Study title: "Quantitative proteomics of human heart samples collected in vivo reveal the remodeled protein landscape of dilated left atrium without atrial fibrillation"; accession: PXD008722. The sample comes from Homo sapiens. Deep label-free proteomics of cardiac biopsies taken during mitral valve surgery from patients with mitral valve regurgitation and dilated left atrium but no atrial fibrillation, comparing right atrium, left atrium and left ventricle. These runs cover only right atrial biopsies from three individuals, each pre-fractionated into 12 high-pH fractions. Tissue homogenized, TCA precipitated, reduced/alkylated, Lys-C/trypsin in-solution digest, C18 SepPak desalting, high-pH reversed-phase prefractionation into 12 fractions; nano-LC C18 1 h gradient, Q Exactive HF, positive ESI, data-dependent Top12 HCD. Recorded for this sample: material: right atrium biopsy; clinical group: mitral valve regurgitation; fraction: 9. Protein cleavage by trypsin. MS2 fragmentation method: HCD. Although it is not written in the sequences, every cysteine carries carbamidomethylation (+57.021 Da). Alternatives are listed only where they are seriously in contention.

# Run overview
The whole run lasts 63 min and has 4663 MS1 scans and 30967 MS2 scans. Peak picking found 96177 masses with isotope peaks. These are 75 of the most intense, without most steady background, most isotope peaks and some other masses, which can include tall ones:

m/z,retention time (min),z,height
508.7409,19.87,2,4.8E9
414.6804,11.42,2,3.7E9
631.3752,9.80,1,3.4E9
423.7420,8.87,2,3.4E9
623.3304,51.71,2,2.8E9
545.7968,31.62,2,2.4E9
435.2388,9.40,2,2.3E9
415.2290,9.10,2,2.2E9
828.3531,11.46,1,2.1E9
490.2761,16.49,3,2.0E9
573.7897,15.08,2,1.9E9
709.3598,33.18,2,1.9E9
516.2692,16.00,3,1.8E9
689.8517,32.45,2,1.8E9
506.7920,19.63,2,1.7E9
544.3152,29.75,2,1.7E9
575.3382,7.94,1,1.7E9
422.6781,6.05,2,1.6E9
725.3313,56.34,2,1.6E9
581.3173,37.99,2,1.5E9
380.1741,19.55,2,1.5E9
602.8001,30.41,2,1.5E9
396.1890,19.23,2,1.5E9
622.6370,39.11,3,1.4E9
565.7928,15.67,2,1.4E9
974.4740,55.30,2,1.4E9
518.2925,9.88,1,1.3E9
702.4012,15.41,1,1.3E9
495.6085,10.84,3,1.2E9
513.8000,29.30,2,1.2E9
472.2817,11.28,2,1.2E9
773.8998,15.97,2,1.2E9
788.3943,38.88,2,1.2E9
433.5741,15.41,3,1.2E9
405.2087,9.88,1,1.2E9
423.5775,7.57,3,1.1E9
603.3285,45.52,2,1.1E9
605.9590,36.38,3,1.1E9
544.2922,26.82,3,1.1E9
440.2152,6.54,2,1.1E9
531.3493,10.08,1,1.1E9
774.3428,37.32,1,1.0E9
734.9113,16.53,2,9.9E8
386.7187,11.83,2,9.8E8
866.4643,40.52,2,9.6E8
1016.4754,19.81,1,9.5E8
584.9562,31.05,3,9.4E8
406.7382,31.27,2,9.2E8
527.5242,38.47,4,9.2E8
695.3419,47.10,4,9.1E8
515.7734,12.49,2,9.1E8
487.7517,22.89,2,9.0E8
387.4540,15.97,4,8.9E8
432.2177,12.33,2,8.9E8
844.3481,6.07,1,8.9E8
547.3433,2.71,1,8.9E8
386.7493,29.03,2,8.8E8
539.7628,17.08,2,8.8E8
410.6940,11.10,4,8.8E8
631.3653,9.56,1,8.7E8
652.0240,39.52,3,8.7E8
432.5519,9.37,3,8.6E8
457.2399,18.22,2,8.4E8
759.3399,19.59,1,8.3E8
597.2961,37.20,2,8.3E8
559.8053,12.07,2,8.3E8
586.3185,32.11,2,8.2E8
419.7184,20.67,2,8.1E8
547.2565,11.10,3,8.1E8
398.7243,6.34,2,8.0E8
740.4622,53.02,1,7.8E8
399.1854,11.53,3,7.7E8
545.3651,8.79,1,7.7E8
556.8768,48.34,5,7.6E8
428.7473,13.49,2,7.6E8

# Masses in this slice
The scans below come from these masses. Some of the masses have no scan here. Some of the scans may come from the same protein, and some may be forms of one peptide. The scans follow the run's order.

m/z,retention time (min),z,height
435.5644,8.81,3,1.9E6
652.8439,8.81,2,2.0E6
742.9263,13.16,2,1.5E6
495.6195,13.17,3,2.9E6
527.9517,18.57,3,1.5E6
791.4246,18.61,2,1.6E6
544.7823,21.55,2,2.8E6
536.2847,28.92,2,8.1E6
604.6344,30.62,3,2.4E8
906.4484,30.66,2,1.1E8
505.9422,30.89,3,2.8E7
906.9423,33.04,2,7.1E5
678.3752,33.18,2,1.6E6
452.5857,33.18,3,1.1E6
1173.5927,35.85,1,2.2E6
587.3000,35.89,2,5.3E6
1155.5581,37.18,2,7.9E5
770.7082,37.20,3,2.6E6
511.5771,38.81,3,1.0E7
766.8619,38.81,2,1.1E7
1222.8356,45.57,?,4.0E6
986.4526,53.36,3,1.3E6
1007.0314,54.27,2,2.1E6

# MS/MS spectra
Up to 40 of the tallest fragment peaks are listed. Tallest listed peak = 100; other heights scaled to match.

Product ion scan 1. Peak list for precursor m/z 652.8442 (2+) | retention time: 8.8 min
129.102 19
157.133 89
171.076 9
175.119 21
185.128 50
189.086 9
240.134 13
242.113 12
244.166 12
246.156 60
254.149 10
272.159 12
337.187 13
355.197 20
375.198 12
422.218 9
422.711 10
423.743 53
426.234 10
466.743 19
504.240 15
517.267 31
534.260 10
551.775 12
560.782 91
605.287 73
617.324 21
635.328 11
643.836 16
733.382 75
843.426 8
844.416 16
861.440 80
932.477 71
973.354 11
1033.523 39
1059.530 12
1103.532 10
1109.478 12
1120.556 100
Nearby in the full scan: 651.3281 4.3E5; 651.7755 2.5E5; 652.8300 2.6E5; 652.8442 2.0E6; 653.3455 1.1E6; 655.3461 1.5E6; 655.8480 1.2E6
Assignments: y1 (175.119), y2 (246.156), y3 (375.198), y4 (504.240), y5 (605.287), y6 (733.382), y7 (861.440), y8 (932.477), y8^2 (466.743), y9 (1033.523), y9^2 (517.267), y10 (1120.556), y10^2 (560.782), y11^2 (617.324), b2 (185.128), b3 (272.159), b10 (1059.530), y7-H2O (843.426), y7-NH3 (844.416), y7-H2O^2 (422.218), y7-NH3^2 (422.711), y10-NH3 (1103.532), y10-H2O^2 (551.775), b3-H2O (254.149), b4-H2O (355.197), b5-H2O (426.234), a2 (157.133), a3 (244.166), precursor-H2O^2 (643.836), int ST-H2O (171.076), int ST (189.086)
Top hit: ALSTAQKTEEAR
Estimated confidence: 99%
Source protein: Golgin subfamily A member 4 (GOLGA4, Q13439)

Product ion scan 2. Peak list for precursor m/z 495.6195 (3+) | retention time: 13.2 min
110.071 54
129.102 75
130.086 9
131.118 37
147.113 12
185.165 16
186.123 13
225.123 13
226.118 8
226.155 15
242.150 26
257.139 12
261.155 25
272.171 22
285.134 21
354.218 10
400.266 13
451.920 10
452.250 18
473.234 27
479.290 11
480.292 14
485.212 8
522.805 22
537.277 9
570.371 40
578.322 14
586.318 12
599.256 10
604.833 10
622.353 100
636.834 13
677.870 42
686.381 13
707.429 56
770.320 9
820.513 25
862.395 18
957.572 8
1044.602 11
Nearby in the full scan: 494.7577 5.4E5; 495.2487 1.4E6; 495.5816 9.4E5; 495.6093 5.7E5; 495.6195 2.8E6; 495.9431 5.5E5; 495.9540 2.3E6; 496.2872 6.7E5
Assignments: y2 (272.171), y3 (400.266), y5 (570.371), y6 (707.429), y6^2 (354.218), y7 (820.513), y8 (957.572), y8^2 (479.290), y9 (1044.602), y9^2 (522.805), y11^2 (622.353), y12^2 (686.381), b2 (242.150), y10-NH3^2 (578.322), y12-NH3^2 (677.870), b2-NH3 (225.123), int KP (226.155), imm H (110.071)
Top hit: LQAQSHLHGIKPR
Estimated confidence: 99%
Source protein: Mitochondrial brown fat uncoupling protein 1 (UCP1, P25874)
Likely co-fragmented peptide: HFEANNGKLPDNK (3+, m/z 495.25): y1 (147.113), y2 (261.155), b2 (285.134), y4 (473.234), b4 (485.212), y5 (586.318), b5 (599.256), b7 (770.320)

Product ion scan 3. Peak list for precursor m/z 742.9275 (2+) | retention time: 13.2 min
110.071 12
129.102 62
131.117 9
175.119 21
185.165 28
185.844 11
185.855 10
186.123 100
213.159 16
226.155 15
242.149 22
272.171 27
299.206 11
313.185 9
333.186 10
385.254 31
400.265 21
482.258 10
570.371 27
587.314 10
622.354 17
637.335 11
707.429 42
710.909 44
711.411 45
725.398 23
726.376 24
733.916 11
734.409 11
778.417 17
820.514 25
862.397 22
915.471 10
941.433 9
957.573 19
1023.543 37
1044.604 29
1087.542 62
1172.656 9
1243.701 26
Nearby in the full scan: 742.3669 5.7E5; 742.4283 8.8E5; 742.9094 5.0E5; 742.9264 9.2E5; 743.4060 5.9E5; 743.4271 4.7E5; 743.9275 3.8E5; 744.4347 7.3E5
Same neutral mass as scan 2, at another charge and at about the same time. Shared peaks include that scan's y2, y3, y5, y6, y7, y8, y9 and y11^2.
Assignments: y1 (175.119), y2 (272.171), y3 (400.265), y5 (570.371), y6 (707.429), y7 (820.514), y8 (957.573), y9 (1044.604), y10 (1172.656), y11 (1243.701), y11^2 (622.354), b2 (242.149), b3 (313.185), b7 (778.417), b8 (915.471), precursor-H2O^2 (733.916), precursor-NH3^2 (734.409), int GIK (299.206), imm H (110.071)
Top hit: LQAQSHLHGIKPR
Estimated confidence: 99%
Source protein: Mitochondrial brown fat uncoupling protein 1 (UCP1, P25874)

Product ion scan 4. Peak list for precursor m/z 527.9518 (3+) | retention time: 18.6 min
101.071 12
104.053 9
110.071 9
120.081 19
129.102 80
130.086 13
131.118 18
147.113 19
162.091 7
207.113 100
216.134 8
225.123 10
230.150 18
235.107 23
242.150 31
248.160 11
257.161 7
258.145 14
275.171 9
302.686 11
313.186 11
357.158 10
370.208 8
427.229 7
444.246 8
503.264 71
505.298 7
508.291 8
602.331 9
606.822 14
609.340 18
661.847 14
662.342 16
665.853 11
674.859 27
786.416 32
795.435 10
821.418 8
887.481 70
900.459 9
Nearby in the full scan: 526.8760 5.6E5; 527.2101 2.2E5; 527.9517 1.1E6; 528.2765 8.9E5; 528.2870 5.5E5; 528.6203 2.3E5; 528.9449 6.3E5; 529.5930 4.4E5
Assignments: y1 (147.113), y2 (275.171), y4 (503.264), y5 (602.331), y7 (786.416), y8 (900.459), y11^2 (606.822), b2 (242.150), b3 (370.208), y1-H2O (129.102), y1-NH3 (130.086), y2-H2O (257.161), y2-NH3 (258.145), y12-H2O^2 (661.847), y12-NH3^2 (662.342), b2-NH3 (225.123), int PSK (313.186), int PMQ (357.158), int PSKN (427.229), imm Q (101.071), imm M (104.053)
Top hit: IQQPSKNPSVPMQK
Estimated confidence: 99%
Source protein: Glycylpeptide N-tetradecanoyltransferase 2 (NMT2, O60551)

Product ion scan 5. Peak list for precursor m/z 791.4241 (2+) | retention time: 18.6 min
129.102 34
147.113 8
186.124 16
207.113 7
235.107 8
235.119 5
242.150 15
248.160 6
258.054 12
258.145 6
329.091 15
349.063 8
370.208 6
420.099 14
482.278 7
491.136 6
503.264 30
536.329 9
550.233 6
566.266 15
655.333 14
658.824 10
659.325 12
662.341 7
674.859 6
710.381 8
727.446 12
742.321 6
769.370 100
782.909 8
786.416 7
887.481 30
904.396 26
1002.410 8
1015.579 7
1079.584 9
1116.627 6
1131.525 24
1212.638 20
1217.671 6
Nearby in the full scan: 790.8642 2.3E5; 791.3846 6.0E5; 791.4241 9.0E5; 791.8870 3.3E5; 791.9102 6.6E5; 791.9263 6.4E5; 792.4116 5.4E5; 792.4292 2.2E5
Same neutral mass as scan 4, in a different charge state and at about the same time. The peaks in common include scan 4's b2, b3, y1, y4 and y7.
Assignments: y1 (147.113), y4 (503.264), y7 (786.416), y11 (1212.638), b2 (242.150), b3 (370.208), b10 (1079.584), y1-H2O (129.102), y2-NH3 (258.145), y12-NH3^2 (662.341), precursor-NH3^2 (782.909)
Top hit: IQQPSKNPSVPMQK
Estimated confidence: 90%
Source protein: Glycylpeptide N-tetradecanoyltransferase 2 (NMT2, O60551)
Likely co-fragmented peptide: SFMTTKPADVKETK (2+, m/z 791.91): b2 (235.107), y2 (248.160), y8 (887.481), y9 (1015.579), y10 (1116.627), y11 (1217.671)

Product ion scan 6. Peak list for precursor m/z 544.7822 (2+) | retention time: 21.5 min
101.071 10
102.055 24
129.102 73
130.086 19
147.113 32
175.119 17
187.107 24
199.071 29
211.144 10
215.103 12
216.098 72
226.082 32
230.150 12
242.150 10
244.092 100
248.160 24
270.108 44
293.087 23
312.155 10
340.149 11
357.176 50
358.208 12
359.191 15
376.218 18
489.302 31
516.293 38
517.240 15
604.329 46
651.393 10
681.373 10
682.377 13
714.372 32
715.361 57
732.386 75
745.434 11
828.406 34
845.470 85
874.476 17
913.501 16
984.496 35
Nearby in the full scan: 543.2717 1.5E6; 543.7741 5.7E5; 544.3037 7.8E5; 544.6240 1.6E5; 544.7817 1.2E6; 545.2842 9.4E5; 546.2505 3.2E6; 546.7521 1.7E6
Assignments: y1 (147.113), y2 (248.160), y3 (376.218), y4 (489.302), y5 (604.329), y6 (732.386), y7 (845.470), b2 (244.092), b3 (357.176), y1-H2O (129.102), y1-NH3 (130.086), y2-H2O (230.150), y3-H2O (358.208), y3-NH3 (359.191), y6-H2O (714.372), y6-NH3 (715.361), b2-H2O (226.082), b3-NH3 (340.149), a2 (216.098), int IQ (242.150), imm Q (101.071), imm E (102.055)
Top hit: NEIQDLQTK
Estimated confidence: 99%
Source protein: Guanylate-binding protein 1 (GBP1, P32455)

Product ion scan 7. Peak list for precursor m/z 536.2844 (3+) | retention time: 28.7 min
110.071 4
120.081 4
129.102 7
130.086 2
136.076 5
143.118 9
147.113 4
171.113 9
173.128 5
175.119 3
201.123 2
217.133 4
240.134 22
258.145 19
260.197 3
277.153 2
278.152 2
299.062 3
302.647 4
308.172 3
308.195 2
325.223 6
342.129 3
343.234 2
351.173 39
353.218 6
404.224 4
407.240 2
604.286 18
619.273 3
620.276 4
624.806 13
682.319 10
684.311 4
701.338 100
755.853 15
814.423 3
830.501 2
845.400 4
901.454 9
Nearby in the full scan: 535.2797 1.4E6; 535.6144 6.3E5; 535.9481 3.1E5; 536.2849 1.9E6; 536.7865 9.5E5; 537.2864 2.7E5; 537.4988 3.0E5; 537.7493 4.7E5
Assignments: nothing assigned
Top hit: unidentified

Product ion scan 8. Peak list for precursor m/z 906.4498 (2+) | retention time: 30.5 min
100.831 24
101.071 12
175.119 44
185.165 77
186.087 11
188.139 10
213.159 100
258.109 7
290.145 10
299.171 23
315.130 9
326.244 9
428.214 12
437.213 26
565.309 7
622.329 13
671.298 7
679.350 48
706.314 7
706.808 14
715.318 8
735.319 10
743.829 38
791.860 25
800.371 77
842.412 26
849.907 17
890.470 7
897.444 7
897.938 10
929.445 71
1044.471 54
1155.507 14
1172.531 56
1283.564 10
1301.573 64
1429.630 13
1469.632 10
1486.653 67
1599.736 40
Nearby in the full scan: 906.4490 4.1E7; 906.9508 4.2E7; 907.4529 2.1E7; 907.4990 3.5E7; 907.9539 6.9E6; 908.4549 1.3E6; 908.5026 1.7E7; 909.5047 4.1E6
Assignments: y1 (175.119), y2 (290.145), y3 (437.213), y4 (565.309), y5 (622.329), y6 (679.350), y7 (842.412), y8 (929.445), y9 (1044.471), y10 (1172.531), y11 (1301.573), y12 (1429.630), y12^2 (715.318), y13 (1486.653), y13^2 (743.829), y14 (1599.736), y14^2 (800.371), y15^2 (849.907), b2 (213.159), b3 (326.244), y10-NH3 (1155.507), y11-H2O (1283.564), y12-H2O^2 (706.314), y12-NH3^2 (706.808), y13-NH3 (1469.632), y13-NH3^2 (735.319), y14-NH3^2 (791.860), a2 (185.165), precursor-H2O^2 (897.444), precursor-NH3^2 (897.938), int GQ (186.087), int QE (258.109), int LGQ (299.171), int GQE (315.130), int LGQE (428.214), imm Q (101.071)
Top hit: IVLGQEQDSYGGKFDR
Estimated confidence: 99%
Source protein: Serum amyloid P-component (APCS, P02743)

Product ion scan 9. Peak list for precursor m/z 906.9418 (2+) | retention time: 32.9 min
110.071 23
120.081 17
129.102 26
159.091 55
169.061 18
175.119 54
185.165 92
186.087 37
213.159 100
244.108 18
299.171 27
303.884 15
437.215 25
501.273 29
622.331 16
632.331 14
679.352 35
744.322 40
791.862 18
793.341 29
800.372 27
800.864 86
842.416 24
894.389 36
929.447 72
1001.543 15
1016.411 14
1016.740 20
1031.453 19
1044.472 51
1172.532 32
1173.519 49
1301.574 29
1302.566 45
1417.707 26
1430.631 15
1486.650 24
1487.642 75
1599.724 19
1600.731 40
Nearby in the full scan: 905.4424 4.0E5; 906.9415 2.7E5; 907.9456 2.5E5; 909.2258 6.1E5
Against scan 8, this peptide measures about 0.98 Da heavier. Shared peaks include scan 8's b2, y1, y3, y5, y6, y7, y8 and y9. Shifted by that mass, divided by the ion's charge: that scan's y10 to 1173.519, y11 to 1302.566, y12 to 1430.631, y13 to 1487.642, y13^2 to 744.322.
Assignments: y1 (175.119), y3 (437.215), y5 (622.331), y6 (679.352), y7 (842.416), y8 (929.447), y9 (1044.472), y10 (1173.519), y11 (1302.566), y12 (1430.631), y13 (1487.642), y13^2 (744.322), y14 (1600.731), y14^2 (800.864), b2 (213.159), y14-H2O^2 (791.862), a2 (185.165), int GQ (186.087), int LGQ (299.171), imm F (120.081)
Top hit: IVLGQEQ[Deamidated]DSYGGKFDR
Estimated confidence: 70%
Other possibilities: IVLGQ[Deamidated]EQDSYGGKFDR, probability 25%
Source protein: Serum amyloid P-component (APCS, P02743)

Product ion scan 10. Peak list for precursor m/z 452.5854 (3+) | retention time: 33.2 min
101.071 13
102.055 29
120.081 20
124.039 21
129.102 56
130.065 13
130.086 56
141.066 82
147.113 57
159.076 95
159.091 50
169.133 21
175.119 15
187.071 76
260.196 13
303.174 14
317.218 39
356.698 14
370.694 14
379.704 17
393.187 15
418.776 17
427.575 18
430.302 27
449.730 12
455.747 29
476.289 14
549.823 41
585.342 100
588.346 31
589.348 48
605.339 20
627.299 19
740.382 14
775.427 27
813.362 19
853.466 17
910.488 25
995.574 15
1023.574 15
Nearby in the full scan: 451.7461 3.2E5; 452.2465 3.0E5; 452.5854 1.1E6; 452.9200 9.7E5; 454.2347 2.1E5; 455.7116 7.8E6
Assignments: y1 (147.113), y2 (260.196), y3 (317.218), y4 (430.302), y7^2 (418.776), y8^2 (476.289), y9^2 (549.823), y10^2 (585.342), b2 (187.071), b7 (813.362), y1-H2O (129.102), y1-NH3 (130.086), a2 (159.076), imm E (102.055), imm F (120.081)
Top hit: GEAFDRHLLGLK
Estimated confidence: 99%
Source protein: Carnitine O-acetyltransferase (CRAT, P43155)

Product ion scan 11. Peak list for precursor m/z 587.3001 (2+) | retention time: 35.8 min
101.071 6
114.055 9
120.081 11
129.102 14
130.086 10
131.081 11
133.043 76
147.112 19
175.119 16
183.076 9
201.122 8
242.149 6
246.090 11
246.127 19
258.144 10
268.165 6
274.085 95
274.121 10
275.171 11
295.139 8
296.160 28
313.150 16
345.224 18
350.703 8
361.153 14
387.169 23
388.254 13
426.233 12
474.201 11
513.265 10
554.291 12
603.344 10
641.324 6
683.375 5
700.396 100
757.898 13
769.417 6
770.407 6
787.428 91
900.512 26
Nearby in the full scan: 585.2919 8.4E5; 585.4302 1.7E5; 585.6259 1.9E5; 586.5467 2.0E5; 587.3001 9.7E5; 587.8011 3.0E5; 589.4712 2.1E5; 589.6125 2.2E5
Assignments: y1 (147.112), y2 (275.171), y3 (388.254), y5 (603.344), y6 (700.396), y6^2 (350.703), y7 (787.428), y8 (900.512), b1 (114.055), b2 (274.085), b3 (387.169), b4 (474.201), y1-H2O (129.102), y1-NH3 (130.086), y2-NH3 (258.144), y6-NH3 (683.375), y7-H2O (769.417), y7-NH3 (770.407), a2 (246.090), int LS (201.122), int QL (242.149), int CL-CO (246.127), int CL (274.121), int PSQ-H2O (295.139), int PSQ (313.150), int CLS (361.153), int PSQL (426.233), int PSQLQ (554.291), imm Q (101.071), imm C(cam) (133.043)
Top hit: [Acetyl]-ACLSPSQLQK
Estimated confidence: 99%
Source protein: Phytanoyl-CoA dioxygenase domain-containing protein 1 (PHYHD1, Q5SRE7)

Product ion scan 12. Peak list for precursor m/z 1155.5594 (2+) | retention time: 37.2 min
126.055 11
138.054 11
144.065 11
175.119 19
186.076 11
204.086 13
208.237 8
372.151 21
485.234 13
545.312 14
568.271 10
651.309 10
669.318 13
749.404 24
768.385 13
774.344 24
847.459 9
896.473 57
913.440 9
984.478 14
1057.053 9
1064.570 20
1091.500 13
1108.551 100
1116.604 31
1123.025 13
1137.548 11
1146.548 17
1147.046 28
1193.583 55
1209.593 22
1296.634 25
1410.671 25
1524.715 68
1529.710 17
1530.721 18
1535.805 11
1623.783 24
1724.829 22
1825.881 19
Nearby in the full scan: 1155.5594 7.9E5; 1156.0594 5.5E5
Assignments: y1 (175.119), y5 (545.312), y7 (749.404), y8 (896.473), y10 (1108.551), y11 (1209.593), y12 (1296.634), y13 (1410.671), y14 (1524.715), y15 (1623.783), y16 (1724.829), y17 (1825.881), y17^2 (913.440), y19^2 (984.478), b6 (485.234), b7-H2O (568.271), b8-H2O (669.318), b9-H2O (768.385), precursor-H2O^2 (1146.548), precursor-NH3^2 (1147.046)
Top hit: IGGDAATTVNNSTPDFGFGGQKR
Estimated confidence: 99%
Source protein: Far upstream element-binding protein 2 (KHSRP, Q92945)

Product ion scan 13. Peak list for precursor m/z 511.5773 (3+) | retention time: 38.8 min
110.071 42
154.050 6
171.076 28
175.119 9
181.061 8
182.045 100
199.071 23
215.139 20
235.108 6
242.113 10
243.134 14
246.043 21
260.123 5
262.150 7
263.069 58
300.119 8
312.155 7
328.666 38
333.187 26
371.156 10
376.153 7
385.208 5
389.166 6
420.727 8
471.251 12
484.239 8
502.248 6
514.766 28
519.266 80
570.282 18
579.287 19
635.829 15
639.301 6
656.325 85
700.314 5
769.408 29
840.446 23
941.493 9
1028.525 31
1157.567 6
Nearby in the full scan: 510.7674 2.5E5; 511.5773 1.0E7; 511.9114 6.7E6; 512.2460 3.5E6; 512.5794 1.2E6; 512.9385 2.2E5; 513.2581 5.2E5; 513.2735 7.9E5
Assignments: y1 (175.119), y2 (262.150), y3 (333.187), y4 (519.266), y5 (656.325), y5^2 (328.666), y6 (769.408), y6^2 (385.208), y7 (840.446), y7^2 (420.727), y8 (941.493), y8^2 (471.251), y9 (1028.525), y9^2 (514.766), y10 (1157.567), y10^2 (579.287), y11^2 (635.829), b2 (263.069), b3 (376.153), y5-NH3 (639.301), y10-H2O^2 (570.282), b2-CH4SO (199.071), b3-CH4SO (312.155), b7-CH4SO (700.314), int LE-CO (215.139), int STA-H2O (242.113), int LE (243.134), int STA (260.123), int ESTA (389.166), imm H (110.071)
Top hit: DM[Oxidation]LESTAIHWASR
Estimated confidence: 99%
Source protein: Ankyrin repeat domain-containing protein 1 (ANKRD1, Q15327)

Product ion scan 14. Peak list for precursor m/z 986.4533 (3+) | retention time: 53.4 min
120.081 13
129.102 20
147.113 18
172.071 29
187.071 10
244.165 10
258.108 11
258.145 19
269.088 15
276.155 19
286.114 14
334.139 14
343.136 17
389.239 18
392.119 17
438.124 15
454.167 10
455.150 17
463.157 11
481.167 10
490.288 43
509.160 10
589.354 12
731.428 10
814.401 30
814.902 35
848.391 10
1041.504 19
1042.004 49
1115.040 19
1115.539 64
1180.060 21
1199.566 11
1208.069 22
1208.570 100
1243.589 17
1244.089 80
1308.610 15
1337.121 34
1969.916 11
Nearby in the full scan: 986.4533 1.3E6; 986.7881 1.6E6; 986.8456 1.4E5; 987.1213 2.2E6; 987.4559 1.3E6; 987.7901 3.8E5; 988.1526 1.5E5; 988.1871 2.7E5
Assignments: y1 (147.113), y2 (276.155), y3 (389.239), y4 (490.288), y5 (589.354), y7 (731.428), y14^2 (814.401), y18^2 (1041.504), y19^2 (1115.040), y21^2 (1208.069), y22^2 (1243.589), b2 (172.071), b3 (286.114), b4 (343.136), y1-H2O (129.102), y2-H2O (258.145), y21-NH3^2 (1199.566), b3-NH3 (269.088), b5-H2O (454.167), b5-NH3 (455.150), int GE (187.071), int GEA (258.108), int GEF (334.139), imm F (120.081), y14^2 13C (814.902)
Top hit: NGNGEAGEFLPEDFRDGEYEAAVTLEK
Estimated confidence: 99%
Source protein: Ankyrin repeat domain-containing protein 1 (ANKRD1, Q15327)

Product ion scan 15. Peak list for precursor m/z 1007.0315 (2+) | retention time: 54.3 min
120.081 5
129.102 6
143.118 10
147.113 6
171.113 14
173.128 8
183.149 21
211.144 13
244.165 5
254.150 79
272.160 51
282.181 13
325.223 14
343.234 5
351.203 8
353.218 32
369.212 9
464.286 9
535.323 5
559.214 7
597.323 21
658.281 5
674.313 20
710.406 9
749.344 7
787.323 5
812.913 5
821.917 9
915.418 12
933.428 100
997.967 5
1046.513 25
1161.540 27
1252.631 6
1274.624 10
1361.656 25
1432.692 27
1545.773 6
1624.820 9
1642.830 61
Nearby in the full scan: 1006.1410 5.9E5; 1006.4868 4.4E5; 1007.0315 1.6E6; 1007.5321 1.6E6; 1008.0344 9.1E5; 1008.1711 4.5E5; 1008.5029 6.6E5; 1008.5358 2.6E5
Assignments: y1 (147.113), y6 (749.344), y8 (933.428), y9 (1046.513), y10 (1161.540), y11 (1274.624), y12 (1361.656), y13 (1432.692), y14 (1545.773), y15 (1642.830), y15^2 (821.917), b2 (171.113), b3 (272.160), y1-H2O (129.102), y5-H2O (674.313), y8-H2O (915.418), y15-H2O (1624.820), y15-H2O^2 (812.913), b3-H2O (254.150), b4-H2O (353.218), a2 (143.118), a3 (244.165), int PI-CO (183.149), int PI (211.144), int PIA (282.181), int PIAS (369.212), int PSGW[Oxidation]D (559.214), int PIASID (597.323), int PSGW[Oxidation]DV (658.281)
Top hit: GLTVPIASIDIPSGW[Oxidation]DVEK
Estimated confidence: 70%
Source protein: NAD(P)H-hydrate epimerase (NAXE, Q8NCW5), if the peptide is right

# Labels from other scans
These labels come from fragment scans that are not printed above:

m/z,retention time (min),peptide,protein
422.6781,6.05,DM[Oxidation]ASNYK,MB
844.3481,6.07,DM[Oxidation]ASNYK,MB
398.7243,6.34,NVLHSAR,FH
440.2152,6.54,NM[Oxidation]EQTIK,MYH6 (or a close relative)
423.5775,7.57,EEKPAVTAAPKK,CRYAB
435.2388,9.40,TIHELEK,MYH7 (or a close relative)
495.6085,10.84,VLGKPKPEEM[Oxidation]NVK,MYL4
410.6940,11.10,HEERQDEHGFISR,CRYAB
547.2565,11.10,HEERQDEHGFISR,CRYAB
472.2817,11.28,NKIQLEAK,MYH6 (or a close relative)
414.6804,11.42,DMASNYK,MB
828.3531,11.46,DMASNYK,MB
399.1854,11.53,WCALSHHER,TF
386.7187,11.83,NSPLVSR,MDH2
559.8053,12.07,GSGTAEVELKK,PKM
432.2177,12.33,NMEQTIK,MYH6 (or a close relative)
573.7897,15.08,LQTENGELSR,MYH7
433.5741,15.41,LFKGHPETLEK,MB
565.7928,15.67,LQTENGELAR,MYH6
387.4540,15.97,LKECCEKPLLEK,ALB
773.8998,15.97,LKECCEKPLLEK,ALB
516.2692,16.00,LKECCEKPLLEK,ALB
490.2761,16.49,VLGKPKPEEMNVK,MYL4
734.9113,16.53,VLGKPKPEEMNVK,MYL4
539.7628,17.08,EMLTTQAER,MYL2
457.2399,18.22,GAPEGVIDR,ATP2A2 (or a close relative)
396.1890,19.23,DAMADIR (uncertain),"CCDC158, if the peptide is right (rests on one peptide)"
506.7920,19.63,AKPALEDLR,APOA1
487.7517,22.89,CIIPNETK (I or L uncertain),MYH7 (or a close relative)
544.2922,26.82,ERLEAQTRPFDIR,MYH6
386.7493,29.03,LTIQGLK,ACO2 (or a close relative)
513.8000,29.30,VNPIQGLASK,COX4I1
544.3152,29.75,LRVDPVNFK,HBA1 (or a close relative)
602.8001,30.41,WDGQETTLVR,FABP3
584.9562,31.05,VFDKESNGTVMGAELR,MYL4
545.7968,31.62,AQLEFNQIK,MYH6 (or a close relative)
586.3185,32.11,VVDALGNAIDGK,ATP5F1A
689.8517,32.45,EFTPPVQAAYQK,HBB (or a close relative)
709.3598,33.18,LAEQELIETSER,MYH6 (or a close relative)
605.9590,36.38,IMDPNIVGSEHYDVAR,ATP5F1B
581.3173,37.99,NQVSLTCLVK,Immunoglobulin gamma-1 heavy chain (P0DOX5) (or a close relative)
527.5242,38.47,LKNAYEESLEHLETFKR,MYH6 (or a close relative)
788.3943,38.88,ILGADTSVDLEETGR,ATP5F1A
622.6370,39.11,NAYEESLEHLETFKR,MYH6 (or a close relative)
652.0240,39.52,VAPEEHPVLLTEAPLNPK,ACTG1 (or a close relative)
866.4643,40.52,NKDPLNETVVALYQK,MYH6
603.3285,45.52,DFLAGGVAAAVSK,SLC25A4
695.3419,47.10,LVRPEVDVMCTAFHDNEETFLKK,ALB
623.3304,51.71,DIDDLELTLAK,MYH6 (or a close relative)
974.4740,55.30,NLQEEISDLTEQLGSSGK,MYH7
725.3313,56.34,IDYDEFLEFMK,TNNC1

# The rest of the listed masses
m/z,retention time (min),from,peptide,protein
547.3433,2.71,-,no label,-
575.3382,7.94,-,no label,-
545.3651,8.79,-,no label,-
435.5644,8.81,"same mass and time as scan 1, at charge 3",ALSTAQKTEEAR,GOLGA4
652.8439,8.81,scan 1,ALSTAQKTEEAR,GOLGA4
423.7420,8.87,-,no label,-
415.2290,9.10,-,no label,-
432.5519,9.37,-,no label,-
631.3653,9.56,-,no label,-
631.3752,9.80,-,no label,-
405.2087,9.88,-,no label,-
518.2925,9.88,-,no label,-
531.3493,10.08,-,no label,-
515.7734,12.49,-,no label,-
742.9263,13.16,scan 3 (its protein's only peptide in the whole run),LQAQSHLHGIKPR,UCP1 (rests on one peptide)
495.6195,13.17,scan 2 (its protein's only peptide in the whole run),LQAQSHLHGIKPR,UCP1 (rests on one peptide)
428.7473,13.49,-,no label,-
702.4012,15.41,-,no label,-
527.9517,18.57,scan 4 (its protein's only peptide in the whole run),IQQPSKNPSVPMQK,NMT2 (rests on one peptide)
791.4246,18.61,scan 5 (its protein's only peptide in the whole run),IQQPSKNPSVPMQK,NMT2 (rests on one peptide)
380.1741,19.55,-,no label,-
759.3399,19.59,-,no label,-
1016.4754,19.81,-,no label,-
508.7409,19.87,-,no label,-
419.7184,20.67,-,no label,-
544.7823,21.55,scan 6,NEIQDLQTK,GBP1
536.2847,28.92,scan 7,no label,-
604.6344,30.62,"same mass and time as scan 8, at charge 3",IVLGQEQDSYGGKFDR,APCS
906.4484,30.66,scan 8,IVLGQEQDSYGGKFDR,APCS
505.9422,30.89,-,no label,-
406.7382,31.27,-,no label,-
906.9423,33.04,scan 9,IVLGQEQ[Deamidated]DSYGGKFDR (site uncertain),APCS
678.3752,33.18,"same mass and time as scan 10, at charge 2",GEAFDRHLLGLK,CRAT
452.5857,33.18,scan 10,GEAFDRHLLGLK,CRAT
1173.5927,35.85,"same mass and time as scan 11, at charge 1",[Acetyl]-ACLSPSQLQK,PHYHD1
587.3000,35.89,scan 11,[Acetyl]-ACLSPSQLQK,PHYHD1
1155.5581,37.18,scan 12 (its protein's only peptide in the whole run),IGGDAATTVNNSTPDFGFGGQKR,KHSRP (rests on one peptide)
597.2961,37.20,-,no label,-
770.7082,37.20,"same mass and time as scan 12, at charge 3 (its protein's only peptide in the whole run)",IGGDAATTVNNSTPDFGFGGQKR,KHSRP (rests on one peptide)
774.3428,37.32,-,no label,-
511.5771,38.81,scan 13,DM[Oxidation]LESTAIHWASR,ANKRD1
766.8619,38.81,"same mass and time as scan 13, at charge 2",DM[Oxidation]LESTAIHWASR,ANKRD1
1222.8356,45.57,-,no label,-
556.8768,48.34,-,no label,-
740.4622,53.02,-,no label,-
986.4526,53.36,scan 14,NGNGEAGEFLPEDFRDGEYEAAVTLEK,ANKRD1
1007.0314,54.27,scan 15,GLTVPIASIDIPSGW[Oxidation]DVEK (uncertain),"NAXE, if the peptide is right"

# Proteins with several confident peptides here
- Scans 13 and 14: 2 peptides of Ankyrin repeat domain-containing protein 1 (ANKRD1, Q15327). These scans cover residues 15-41 and 183-195 of its 319 residues.